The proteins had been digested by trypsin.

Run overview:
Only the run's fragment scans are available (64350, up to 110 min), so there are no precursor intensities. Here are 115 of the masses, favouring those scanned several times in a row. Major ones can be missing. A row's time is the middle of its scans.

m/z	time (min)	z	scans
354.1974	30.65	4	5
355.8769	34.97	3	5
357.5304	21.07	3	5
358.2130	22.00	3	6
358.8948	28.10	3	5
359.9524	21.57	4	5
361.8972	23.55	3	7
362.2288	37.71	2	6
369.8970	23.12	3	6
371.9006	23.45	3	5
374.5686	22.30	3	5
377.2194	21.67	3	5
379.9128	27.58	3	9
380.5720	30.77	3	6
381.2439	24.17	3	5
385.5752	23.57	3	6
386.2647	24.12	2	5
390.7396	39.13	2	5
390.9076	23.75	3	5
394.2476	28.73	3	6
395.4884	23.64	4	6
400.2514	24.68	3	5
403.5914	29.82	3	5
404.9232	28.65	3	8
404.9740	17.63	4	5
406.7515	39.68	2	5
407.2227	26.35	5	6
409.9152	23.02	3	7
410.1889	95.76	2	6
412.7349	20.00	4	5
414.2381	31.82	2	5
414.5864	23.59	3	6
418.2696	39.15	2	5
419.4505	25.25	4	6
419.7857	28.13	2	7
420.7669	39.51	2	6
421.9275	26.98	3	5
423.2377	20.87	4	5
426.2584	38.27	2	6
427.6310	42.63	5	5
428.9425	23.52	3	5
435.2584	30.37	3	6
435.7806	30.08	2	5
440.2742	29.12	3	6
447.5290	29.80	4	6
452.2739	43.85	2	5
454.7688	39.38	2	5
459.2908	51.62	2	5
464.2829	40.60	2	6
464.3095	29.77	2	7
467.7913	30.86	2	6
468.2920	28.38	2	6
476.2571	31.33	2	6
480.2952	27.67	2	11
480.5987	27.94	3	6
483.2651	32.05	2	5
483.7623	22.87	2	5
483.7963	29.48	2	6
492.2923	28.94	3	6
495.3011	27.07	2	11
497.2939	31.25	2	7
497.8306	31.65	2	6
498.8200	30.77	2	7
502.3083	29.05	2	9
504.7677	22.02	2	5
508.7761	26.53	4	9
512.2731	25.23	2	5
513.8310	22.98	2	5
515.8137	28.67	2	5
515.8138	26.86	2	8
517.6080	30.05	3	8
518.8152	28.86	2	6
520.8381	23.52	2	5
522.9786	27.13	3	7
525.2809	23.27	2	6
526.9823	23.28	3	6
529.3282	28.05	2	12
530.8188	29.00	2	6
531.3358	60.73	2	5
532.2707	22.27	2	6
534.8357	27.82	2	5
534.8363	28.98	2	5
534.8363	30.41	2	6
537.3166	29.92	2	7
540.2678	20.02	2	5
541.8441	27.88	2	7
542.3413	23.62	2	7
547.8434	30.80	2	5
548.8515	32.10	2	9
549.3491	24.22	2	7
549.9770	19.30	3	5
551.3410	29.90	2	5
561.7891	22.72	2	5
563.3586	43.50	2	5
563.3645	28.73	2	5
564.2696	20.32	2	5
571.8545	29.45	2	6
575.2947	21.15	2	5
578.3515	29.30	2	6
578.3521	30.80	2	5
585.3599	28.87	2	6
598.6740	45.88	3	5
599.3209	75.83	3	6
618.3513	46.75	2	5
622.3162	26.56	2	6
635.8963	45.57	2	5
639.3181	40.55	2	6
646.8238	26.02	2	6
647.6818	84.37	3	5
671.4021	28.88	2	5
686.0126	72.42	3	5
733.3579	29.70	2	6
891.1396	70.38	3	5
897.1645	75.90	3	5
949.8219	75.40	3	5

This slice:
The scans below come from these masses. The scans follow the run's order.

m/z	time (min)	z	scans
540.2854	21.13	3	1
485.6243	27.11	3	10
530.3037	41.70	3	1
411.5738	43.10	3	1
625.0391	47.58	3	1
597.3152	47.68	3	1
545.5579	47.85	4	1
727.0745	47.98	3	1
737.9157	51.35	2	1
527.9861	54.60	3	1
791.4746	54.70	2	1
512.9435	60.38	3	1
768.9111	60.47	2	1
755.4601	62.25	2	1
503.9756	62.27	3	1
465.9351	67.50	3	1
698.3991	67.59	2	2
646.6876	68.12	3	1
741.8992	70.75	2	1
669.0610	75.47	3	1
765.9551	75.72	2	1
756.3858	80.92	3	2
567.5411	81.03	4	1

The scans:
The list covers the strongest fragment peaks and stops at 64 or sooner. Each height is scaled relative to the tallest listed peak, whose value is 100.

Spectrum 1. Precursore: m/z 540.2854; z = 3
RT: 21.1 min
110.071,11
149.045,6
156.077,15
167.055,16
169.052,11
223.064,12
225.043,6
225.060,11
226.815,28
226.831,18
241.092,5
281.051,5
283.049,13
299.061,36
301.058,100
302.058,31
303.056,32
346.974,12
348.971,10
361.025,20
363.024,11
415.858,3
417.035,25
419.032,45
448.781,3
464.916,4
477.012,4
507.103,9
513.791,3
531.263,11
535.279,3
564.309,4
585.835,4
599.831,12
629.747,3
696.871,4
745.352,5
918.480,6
Annotation: no assignments
Call: unidentified

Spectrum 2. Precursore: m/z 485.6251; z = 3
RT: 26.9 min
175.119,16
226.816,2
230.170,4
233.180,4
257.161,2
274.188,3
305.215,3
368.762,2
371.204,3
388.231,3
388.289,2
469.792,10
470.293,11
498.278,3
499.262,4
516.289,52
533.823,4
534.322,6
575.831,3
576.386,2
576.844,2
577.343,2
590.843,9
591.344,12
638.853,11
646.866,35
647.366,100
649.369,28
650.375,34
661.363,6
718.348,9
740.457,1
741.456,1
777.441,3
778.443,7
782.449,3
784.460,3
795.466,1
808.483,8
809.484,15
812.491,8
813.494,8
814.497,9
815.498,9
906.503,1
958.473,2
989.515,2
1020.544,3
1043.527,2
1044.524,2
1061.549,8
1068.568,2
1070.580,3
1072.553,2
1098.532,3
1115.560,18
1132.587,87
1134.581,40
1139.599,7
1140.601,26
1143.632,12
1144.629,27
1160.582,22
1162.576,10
Annotation:
y1	175.12
y2	274.19
y3	388.23
y4	516.29
y6	718.35
b3++	470.29
b4++	534.32
b5++	591.34
y2-NH3	257.16
y3-NH3	371.20
y4-H2O	498.28
y4-NH3	499.26
cleaved tag	305.22
Call: [TMTpro]-K[TMTpro]SDQNVR - 0.99

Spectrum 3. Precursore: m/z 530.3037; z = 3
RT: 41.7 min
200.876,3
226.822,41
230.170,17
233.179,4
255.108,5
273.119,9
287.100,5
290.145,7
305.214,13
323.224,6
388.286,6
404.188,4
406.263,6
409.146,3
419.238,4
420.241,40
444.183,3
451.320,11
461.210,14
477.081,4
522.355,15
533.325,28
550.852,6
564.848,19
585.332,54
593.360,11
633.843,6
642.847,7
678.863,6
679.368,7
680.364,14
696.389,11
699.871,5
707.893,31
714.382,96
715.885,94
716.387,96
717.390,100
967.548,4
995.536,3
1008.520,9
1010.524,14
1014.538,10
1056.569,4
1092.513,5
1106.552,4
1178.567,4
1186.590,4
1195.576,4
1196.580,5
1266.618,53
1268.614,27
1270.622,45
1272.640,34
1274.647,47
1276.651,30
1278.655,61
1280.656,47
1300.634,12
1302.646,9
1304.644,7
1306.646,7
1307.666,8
Annotation:
y2	290.15
y3	404.19
y4	461.21
y6	1056.57
y7++	585.33
b1	420.24
b2	533.33
b3	696.39
b4++	564.85
b5++	593.36
b7++	707.89
y2-NH3	273.12
y4-NH3	444.18
cleaved tag	305.21
Call: [TMTpro]-DLYK[TMTpro]GNDR - 0.99

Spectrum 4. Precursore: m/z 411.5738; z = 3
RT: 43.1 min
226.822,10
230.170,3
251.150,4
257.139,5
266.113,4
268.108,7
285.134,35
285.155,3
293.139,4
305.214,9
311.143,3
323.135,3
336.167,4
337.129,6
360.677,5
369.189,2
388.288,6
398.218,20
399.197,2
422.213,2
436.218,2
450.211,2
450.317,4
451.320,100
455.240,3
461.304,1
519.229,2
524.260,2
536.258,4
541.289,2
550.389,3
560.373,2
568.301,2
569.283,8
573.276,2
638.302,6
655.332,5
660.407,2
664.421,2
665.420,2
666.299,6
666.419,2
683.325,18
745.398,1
Annotation:
y1	451.32
y2	550.39
b2	285.13
b3	398.22
b4	455.24
b5	569.28
b6	683.33
b6-NH3	666.30
a2	257.14
a5	541.29
a6	655.33
HL internal	251.15
LGN internal	285.16
LGNN internal	399.20
HLGN internal	422.21
cleaved tag	305.21
Call: FHLGNNVK[TMTpro] - 0.99

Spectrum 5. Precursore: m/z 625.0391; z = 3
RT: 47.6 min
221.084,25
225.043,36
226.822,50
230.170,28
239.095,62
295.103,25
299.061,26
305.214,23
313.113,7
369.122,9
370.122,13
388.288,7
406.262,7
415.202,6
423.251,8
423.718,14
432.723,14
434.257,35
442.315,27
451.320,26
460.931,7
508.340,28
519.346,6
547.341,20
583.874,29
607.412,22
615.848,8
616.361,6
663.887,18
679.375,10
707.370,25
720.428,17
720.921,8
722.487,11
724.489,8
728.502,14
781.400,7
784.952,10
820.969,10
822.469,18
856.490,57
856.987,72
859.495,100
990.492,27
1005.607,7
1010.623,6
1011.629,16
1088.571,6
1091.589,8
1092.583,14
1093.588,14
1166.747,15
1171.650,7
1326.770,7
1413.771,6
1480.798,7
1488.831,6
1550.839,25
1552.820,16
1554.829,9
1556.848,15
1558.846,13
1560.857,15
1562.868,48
Annotation:
y1	451.32
y2++	442.32
y5	1166.75
y5++	583.87
y6	1326.77
y6++	663.89
y7++	720.43
b1	434.26
b2	547.34
b3	707.37
b6	990.49
a1	406.26
a2	519.35
a3	679.38
cleaved tag	305.21
Call: [TMTpro]-EIC[Carbamidomethyl]PADK[TMTpro]K[TMTpro] - 0.99

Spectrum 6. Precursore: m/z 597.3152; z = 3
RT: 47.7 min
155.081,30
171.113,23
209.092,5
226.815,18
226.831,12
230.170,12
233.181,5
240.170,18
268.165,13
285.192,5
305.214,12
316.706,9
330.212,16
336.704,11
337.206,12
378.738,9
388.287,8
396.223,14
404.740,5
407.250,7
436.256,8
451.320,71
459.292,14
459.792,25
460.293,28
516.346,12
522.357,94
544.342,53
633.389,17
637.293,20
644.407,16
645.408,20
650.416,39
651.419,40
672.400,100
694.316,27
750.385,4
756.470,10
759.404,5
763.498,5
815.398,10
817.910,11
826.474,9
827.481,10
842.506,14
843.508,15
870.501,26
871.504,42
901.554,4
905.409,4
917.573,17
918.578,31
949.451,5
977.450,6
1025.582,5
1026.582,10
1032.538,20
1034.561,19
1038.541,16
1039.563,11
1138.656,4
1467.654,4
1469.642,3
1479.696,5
Annotation:
y1	451.32
y2	522.36
y3++	330.21
y4	756.47
y4++	378.74
y5++	407.25
b3	637.29
b4	694.32
b6	977.45
a6	949.45
cleaved tag	305.21
Call: [TMTpro]-GC[Carbamidomethyl]DGPWGPHAK[TMTpro] - 0.99

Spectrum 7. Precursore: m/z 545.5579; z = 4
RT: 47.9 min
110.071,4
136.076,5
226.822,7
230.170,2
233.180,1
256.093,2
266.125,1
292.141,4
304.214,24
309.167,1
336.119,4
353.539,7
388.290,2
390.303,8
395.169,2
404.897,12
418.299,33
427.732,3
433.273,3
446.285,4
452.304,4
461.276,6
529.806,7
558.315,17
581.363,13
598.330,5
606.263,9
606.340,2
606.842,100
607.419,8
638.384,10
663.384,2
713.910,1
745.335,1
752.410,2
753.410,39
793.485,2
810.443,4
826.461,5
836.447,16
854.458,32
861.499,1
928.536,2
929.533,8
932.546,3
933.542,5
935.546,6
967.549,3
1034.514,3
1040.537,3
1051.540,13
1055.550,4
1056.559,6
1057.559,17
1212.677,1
Annotation:
y2	607.42
y2++	304.21
y4	793.49
y5++	461.28
y6++	529.81
y6+++	353.54
y7++	558.32
y8	1212.68
y8++	606.84
y8+++	404.90
y9++	663.38
y10++	713.91
b1	418.30
b2	581.36
b3	638.38
b4	753.41
b5	854.46
b6	967.55
y8-NH3++	598.33
b5-H2O	836.45
a1	390.30
a5	826.46
HQ internal	266.13
PGH internal	292.14
YGD internal	336.12
PGHQAD internal	606.26
immonium H	110.07
immonium Y	136.08
Call: [TMTpro]-IYGDTIPGHQADK[TMTpro]R - 0.99

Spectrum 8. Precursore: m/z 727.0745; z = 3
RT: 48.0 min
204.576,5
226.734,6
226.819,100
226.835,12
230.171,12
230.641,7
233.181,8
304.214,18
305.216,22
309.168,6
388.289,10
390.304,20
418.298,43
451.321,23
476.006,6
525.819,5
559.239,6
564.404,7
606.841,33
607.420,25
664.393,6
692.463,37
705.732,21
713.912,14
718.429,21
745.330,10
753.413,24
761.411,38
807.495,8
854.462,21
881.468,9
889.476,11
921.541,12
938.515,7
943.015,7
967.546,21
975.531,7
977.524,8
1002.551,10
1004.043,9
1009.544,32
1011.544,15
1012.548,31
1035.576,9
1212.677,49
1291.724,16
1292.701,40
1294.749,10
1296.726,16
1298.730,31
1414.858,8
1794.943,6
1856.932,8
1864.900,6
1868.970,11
Same neutral mass as scan 7, at another charge and at about the same time. The peaks in common include scan 7's b4, b5, b6, y2, y2++, y8, y8++ and y10++.
Annotation:
y2	607.42
y2++	304.21
y5	921.54
y8	1212.68
y8++	606.84
y10++	713.91
y13++	881.47
b1	418.30
b4	753.41
b5	854.46
b6	967.55
a1	390.30
cleaved tag	305.22
Call: [TMTpro]-IYGDTIPGHQADK[TMTpro]R - 0.90

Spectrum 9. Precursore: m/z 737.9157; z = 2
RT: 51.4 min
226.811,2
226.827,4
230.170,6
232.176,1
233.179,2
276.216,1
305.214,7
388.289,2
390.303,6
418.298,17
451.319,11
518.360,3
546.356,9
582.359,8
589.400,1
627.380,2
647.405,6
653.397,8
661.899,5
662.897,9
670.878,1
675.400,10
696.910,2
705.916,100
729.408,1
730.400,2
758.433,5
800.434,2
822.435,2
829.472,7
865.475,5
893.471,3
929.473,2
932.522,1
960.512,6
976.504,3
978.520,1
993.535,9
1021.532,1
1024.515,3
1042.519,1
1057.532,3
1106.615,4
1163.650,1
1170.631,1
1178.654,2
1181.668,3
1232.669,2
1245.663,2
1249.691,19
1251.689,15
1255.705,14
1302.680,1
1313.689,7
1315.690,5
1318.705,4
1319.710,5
Annotation:
y1	451.32
y2	582.36
y3	653.40
y4	800.43
y5	929.47
y6	1057.53
b1	418.30
b2	546.36
b3	675.40
b4	822.44
b5	893.47
b6	1024.52
y6-CH4SO	993.54
b4-CH4SO	758.43
b5-CH4SO	829.47
b6-CH4SO	960.51
a1	390.30
a2	518.36
a3	647.41
a5	865.48
prec-CH4SO++	705.92
prec-NH3++	729.41
cleaved tag	305.21
Call: [TMTpro]-LQEM[Oxidation]AMK[TMTpro] - 0.99

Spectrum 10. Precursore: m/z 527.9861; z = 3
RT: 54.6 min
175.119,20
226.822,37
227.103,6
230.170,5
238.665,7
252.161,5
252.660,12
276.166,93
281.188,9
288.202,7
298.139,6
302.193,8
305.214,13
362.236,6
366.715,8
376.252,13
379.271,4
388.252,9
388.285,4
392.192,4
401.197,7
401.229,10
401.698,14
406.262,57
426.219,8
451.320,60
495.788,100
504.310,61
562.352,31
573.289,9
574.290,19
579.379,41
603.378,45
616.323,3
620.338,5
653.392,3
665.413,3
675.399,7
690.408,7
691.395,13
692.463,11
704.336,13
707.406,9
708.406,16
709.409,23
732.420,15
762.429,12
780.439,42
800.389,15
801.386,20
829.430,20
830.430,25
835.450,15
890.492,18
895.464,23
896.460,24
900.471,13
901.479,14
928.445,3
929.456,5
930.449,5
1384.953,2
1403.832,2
Annotation:
y1	451.32
y2	579.38
y3	692.46
b1	376.25
b2	504.31
b3	603.38
b4	732.42
b6	890.49
y2-NH3	562.35
cleaved tag	305.21
Call: [TMTpro]-AQVESALQK[TMTpro] - 0.99

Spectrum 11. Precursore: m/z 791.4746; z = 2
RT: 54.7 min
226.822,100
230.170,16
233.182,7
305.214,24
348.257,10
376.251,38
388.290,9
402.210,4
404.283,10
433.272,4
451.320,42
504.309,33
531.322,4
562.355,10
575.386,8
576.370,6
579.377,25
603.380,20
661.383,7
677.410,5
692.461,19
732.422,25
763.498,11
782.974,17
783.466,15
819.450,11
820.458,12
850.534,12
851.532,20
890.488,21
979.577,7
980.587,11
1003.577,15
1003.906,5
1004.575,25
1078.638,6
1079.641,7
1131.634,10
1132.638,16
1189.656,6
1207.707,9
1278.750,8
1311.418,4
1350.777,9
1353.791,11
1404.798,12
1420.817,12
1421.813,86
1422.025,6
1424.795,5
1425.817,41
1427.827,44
Same neutral mass as scan 10, at another charge and at about the same time. The peaks in common include scan 10's b1, b2, b3, b4, b6, y1, y2 and y3.
Annotation:
y1	451.32
y2	579.38
y3	692.46
y4	763.50
y5	850.53
y6	979.58
y7	1078.64
b1	376.25
b2	504.31
b3	603.38
b4	732.42
b5	819.45
b6	890.49
b7	1003.58
b8	1131.63
y2-NH3	562.36
y8-NH3	1189.66
a1	348.26
a3	575.39
prec-NH3++	782.97
cleaved tag	305.21
y7 M+1	1079.64
Call: [TMTpro]-AQVESALQK[TMTpro] - 0.99

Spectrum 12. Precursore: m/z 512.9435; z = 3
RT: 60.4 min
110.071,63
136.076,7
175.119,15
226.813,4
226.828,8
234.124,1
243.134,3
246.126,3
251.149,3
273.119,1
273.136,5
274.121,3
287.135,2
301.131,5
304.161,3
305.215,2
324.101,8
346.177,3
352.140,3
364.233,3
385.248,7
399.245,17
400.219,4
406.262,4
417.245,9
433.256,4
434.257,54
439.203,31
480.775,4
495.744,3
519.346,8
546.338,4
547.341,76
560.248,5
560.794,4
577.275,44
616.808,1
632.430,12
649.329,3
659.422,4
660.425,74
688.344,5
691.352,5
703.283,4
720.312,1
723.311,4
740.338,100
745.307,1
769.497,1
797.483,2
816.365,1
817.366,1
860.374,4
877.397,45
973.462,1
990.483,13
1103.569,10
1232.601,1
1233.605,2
Annotation:
y1	175.12
y2	304.16
y3	417.25
y4	577.28
y5	740.34
y6	877.40
y6++	439.20
y7	990.48
y7++	495.74
y8	1103.57
b1	434.26
b2	547.34
b3	660.43
b4	797.48
b4++	399.25
b5++	480.78
b6++	560.79
y2-NH3	287.14
y3-NH3	400.22
y4-NH3	560.25
y5-NH3	723.31
y6-NH3	860.37
y7-NH3	973.46
a1	406.26
a2	519.35
a3	632.43
LE internal	243.13
C[Carbamidomethyl]L-CO internal	246.13
LH internal	251.15
HY-CO internal	273.14
C[Carbamidomethyl]L internal	274.12
HY internal	301.13
YC[Carbamidomethyl] internal	324.10
LLH internal	364.23
immonium H	110.07
immonium Y	136.08
cleaved tag	305.22
Call: [TMTpro]-ELLHYC[Carbamidomethyl]LER - 0.99

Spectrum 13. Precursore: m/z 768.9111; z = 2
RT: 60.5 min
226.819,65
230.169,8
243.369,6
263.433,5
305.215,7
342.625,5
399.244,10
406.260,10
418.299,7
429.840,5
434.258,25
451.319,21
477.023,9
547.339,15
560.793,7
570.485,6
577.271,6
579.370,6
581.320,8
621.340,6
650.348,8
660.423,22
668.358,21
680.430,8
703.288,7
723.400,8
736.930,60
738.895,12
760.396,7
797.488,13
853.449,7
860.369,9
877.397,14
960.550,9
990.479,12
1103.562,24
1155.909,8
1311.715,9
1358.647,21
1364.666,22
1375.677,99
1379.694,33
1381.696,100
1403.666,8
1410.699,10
Same neutral mass as scan 12, in a different charge state and at about the same time. The peaks in common include that scan's b3, b4, b4++, b6++, y4, y6, y7 and y8.
Annotation:
y4	577.27
y6	877.40
y7	990.48
y8	1103.56
b1	434.26
b2	547.34
b3	660.42
b4	797.49
b4++	399.24
b5	960.55
b6++	560.79
y6-NH3	860.37
a1	406.26
prec-NH3++	760.40
cleaved tag	305.22
Call: [TMTpro]-ELLHYC[Carbamidomethyl]LER - 0.99

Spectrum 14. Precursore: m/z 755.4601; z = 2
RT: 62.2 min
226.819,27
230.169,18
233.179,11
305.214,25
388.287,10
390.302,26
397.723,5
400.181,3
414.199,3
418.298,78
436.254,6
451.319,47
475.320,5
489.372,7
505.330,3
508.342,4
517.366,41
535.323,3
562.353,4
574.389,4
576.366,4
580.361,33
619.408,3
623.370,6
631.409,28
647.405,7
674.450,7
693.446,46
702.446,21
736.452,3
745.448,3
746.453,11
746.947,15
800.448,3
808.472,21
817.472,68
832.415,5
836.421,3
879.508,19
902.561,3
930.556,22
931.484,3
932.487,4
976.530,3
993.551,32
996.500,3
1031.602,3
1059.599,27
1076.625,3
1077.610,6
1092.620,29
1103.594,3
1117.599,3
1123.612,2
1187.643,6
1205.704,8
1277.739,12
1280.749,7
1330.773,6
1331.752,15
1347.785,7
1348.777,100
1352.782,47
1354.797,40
Annotation:
y1	451.32
y2	580.36
y3	693.45
y4	808.47
y5	879.51
y6	993.55
y7	1092.62
b1	418.30
b2	517.37
b3	631.41
b4	702.45
b5	817.47
b6	930.56
b7	1059.60
y2-H2O	562.35
y6-NH3	976.53
b5-NH3	800.45
a1	390.30
a2	489.37
a4	674.45
a6	902.56
a7	1031.60
prec-H2O++	746.45
prec-NH3++	746.95
VNAD internal	400.18
NADI internal	414.20
cleaved tag	305.21
Call: [TMTpro]-LVNADIEK[TMTpro] - 0.65; or [TMTpro]-LVNADLEK[TMTpro] - 0.35

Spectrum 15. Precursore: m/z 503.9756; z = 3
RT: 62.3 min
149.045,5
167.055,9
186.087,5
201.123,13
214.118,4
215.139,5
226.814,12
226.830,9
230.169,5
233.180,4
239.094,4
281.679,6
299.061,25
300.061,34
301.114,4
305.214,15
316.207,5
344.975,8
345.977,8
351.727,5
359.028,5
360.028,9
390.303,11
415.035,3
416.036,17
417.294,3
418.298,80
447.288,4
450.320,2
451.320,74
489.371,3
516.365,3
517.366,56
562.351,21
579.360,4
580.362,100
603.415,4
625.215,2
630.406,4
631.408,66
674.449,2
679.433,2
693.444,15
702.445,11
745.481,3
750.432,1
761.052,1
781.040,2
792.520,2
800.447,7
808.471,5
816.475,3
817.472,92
Annotation:
y1	451.32
y2	580.36
y3	693.44
y4	808.47
b1	418.30
b2	517.37
b3	631.41
b4	702.45
b5	817.47
y2-H2O	562.35
y2-H2O++	281.68
b5-NH3	800.45
a1	390.30
a2	489.37
a3	603.42
a4	674.45
NA internal	186.09
VN internal	214.12
NAD internal	301.11
cleaved tag	305.21
Call: [TMTpro]-LVNADIEK[TMTpro] - 0.65; or [TMTpro]-LVNADLEK[TMTpro] - 0.35

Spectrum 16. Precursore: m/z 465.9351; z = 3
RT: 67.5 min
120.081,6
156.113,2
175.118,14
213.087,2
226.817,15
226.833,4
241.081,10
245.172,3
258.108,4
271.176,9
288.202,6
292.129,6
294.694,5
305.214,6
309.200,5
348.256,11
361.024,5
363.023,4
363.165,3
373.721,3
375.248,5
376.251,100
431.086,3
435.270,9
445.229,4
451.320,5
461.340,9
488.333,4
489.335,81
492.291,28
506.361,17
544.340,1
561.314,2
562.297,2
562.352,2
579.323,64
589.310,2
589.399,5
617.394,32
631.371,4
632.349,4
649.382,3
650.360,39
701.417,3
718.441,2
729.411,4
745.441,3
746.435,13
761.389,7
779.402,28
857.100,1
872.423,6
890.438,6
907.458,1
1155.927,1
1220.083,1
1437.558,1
Annotation:
y1	175.12
y2	288.20
y3	435.27
y4	492.29
y5	579.32
y6	650.36
y7	779.40
y8	907.46
b1	376.25
b2	489.34
b3	617.39
b4	746.44
y2-NH3	271.18
y5-H2O	561.31
y5-NH3	562.30
y6-H2O	632.35
y7-H2O	761.39
y8-NH3	890.44
y8-H2O++	445.23
b4-NH3	729.41
a1	348.26
a2	461.34
a3	589.40
a4	718.44
QE internal	258.11
SGF internal	292.13
ASGF internal	363.17
immonium F	120.08
cleaved tag	305.21
Call: [TMTpro]-ALQEASGFIR - 0.99

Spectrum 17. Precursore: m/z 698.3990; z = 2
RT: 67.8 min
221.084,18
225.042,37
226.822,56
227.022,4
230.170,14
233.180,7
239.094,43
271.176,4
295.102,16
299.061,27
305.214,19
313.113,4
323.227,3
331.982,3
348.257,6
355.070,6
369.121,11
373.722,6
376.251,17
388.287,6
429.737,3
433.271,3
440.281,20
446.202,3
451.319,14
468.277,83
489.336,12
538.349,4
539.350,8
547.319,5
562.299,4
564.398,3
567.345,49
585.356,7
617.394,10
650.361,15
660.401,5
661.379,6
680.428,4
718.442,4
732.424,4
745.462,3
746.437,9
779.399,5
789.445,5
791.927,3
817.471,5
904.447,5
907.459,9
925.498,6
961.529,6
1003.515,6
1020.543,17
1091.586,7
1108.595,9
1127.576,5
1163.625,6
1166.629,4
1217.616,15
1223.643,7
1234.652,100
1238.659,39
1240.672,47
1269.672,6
The same neutral mass as scan 16, at another charge and at about the same time. Shared peaks include scan 16's b1, b2, b3, b4, y6, y7 and y8.
Annotation:
y6	650.36
y7	779.40
y8	907.46
y9	1020.54
b1	376.25
b2	489.34
b3	617.39
b4	746.44
b5	817.47
b7	961.53
b8	1108.60
y2-NH3	271.18
y5-NH3	562.30
y9-NH3	1003.52
a1	348.26
a4	718.44
cleaved tag	305.21
Call: [TMTpro]-ALQEASGFIR - 0.99

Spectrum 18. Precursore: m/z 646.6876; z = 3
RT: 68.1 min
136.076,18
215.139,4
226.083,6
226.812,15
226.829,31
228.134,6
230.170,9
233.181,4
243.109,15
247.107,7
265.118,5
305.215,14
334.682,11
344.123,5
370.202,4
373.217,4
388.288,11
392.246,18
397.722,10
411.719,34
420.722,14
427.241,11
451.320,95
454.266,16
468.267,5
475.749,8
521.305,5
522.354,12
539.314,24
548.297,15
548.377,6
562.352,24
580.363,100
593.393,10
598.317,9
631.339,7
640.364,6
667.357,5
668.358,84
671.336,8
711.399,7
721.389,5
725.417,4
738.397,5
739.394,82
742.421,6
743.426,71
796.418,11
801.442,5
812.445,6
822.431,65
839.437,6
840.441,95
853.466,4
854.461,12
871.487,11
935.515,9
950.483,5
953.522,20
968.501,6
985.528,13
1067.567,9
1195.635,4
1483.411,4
Annotation:
y1	451.32
y2	580.36
y3	743.43
y4	871.49
y5	985.53
b1	392.25
b2	539.31
b3	668.36
b4	739.39
b5	840.44
b6	953.52
b7	1067.57
b8	1195.64
y2-H2O	562.35
y3-H2O	725.42
y4-H2O	853.47
y4-NH3	854.46
y4-H2O++	427.24
y5-NH3	968.50
b2-H2O	521.31
b4-H2O	721.39
b5-H2O	822.43
b6-H2O	935.52
a3	640.36
a4	711.40
a5	812.45
TL internal	215.14
LN internal	228.13
NQ internal	243.11
immonium Y	136.08
cleaved tag	305.22
Call: [TMTpro]-SFEATLNQYEK[TMTpro] - 0.99

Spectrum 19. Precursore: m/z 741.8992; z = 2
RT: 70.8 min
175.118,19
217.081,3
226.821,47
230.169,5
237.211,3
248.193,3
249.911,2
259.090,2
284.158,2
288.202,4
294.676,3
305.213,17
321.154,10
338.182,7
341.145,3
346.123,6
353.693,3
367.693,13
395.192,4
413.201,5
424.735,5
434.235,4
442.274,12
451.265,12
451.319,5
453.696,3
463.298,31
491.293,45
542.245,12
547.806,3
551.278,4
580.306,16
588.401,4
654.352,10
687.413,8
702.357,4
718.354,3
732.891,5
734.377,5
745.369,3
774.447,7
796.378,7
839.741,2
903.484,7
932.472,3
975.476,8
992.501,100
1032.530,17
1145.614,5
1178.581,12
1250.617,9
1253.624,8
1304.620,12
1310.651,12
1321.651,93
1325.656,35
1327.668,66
Annotation:
y1	175.12
y2	338.18
y3	451.27
y4	580.31
y6	796.38
y8	992.50
b1	491.29
b3	687.41
b4	774.45
b5	903.48
b6	1032.53
b7	1145.61
y2-NH3	321.15
y3-NH3	434.24
y8-NH3	975.48
a1	463.30
prec-H2O++	732.89
SE internal	217.08
EE internal	259.09
PVS internal	284.16
SEE internal	346.12
PVSE internal	413.20
PVSEE internal	542.25
cleaved tag	305.21
Call: [TMTpro]-WPVSEEIYR - 0.99

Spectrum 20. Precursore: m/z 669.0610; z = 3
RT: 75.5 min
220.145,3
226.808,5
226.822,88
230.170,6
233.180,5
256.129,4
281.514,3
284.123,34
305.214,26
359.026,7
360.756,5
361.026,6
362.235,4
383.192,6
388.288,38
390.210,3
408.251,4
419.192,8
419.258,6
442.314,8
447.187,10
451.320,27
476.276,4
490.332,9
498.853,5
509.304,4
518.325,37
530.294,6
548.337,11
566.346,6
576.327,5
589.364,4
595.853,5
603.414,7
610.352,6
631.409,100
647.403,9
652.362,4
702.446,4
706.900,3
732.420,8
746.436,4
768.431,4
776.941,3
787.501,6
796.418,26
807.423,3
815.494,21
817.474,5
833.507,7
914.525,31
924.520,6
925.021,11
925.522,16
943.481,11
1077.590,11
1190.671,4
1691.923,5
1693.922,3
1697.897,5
Annotation: no assignments
Call: not identified

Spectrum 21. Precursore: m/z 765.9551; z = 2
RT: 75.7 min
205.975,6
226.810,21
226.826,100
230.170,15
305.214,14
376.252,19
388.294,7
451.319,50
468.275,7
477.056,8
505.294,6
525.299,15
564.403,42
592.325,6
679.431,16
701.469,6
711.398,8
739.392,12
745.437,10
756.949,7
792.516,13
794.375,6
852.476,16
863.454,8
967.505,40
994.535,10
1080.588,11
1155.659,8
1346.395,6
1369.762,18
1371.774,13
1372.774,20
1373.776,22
Annotation:
y1	451.32
y2	564.40
y3	679.43
y4	792.52
y7	1155.66
b1	376.25
b2	505.29
b3	592.33
b4	739.39
b5	852.48
b6	967.51
b7	1080.59
a4	711.40
prec-H2O++	756.95
cleaved tag	305.21
Call: [TMTpro]-AESFIDLK[TMTpro] - 0.99

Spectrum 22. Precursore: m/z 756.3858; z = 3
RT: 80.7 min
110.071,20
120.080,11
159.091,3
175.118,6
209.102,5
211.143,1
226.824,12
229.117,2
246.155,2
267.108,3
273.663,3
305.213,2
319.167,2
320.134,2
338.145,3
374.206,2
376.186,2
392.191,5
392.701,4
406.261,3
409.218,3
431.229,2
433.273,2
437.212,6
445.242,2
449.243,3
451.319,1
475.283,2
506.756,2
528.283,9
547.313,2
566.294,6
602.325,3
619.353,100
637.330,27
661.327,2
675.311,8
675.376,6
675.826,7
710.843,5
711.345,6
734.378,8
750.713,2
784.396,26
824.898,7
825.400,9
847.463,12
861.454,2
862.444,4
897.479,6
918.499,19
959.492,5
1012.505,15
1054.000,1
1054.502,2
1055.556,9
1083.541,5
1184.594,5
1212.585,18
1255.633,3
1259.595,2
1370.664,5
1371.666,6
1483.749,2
Annotation:
y1	175.12
y2	246.16
y3	409.22
y5	619.35
y6	734.38
y7	847.46
y8	918.50
y9	1055.56
y9++	528.28
y10	1184.59
y11	1255.63
y12	1370.66
y13	1483.75
b1	406.26
b2	566.29
b3	637.33
b4	784.40
b5	897.48
b6	1012.51
b7	1083.54
b8	1212.59
b10++	710.84
b12++	824.90
y3-NH3	392.19
y5-NH3	602.33
prec-NH3+++	750.71
HA internal	209.10
PI internal	211.14
ID internal	229.12
EH internal	267.11
AEH-H2O internal	320.13
AEH internal	338.15
PIY internal	374.21
FID internal	376.19
HALD internal	437.21
PIYA internal	445.24
immonium H	110.07
immonium F	120.08
cleaved tag	305.21
b10++ M+1	711.35
b12++ M+1	825.40
y12 M+1	1371.67
Call: [TMTpro]-TC[Carbamidomethyl]AFIDAEHALDPIYAR - 0.99

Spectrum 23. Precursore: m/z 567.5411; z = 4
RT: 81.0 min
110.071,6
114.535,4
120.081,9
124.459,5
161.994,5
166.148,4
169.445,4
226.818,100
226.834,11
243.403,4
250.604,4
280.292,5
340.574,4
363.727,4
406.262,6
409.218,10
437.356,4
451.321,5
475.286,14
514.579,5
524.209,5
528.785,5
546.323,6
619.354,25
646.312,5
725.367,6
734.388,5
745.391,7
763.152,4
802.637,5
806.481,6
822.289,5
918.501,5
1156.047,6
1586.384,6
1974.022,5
The same neutral mass as scan 22, at another charge and at about the same time. Recurring here: that scan's b1, y3, y5, y6 and y8.
Annotation:
y3	409.22
y5	619.35
y6	734.39
y8	918.50
b1	406.26
immonium H	110.07
immonium F	120.08
Call: [TMTpro]-TC[Carbamidomethyl]AFIDAEHALDPIYAR - 0.90

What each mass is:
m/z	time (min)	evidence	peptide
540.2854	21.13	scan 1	unlabelled
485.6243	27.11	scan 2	[TMTpro]-K[TMTpro]SDQNVR
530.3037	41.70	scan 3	[TMTpro]-DLYK[TMTpro]GNDR
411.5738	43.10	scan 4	FHLGNNVK[TMTpro]
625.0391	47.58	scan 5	[TMTpro]-EIC[Carbamidomethyl]PADK[TMTpro]K[TMTpro]
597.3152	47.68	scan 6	[TMTpro]-GC[Carbamidomethyl]DGPWGPHAK[TMTpro]
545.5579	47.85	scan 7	[TMTpro]-IYGDTIPGHQADK[TMTpro]R
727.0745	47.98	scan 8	[TMTpro]-IYGDTIPGHQADK[TMTpro]R
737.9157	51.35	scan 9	[TMTpro]-LQEM[Oxidation]AMK[TMTpro]
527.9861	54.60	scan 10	[TMTpro]-AQVESALQK[TMTpro]
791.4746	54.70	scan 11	[TMTpro]-AQVESALQK[TMTpro]
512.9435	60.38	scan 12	[TMTpro]-ELLHYC[Carbamidomethyl]LER
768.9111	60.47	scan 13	[TMTpro]-ELLHYC[Carbamidomethyl]LER
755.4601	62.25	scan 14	[TMTpro]-LVNADIEK[TMTpro] (I or L uncertain)
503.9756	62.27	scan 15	[TMTpro]-LVNADIEK[TMTpro] (I or L uncertain)
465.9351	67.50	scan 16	[TMTpro]-ALQEASGFIR
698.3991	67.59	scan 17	[TMTpro]-ALQEASGFIR
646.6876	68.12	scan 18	[TMTpro]-SFEATLNQYEK[TMTpro]
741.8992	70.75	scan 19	[TMTpro]-WPVSEEIYR
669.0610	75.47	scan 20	unlabelled
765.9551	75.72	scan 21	[TMTpro]-AESFIDLK[TMTpro]
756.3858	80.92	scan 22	[TMTpro]-TC[Carbamidomethyl]AFIDAEHALDPIYAR
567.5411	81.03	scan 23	[TMTpro]-TC[Carbamidomethyl]AFIDAEHALDPIYAR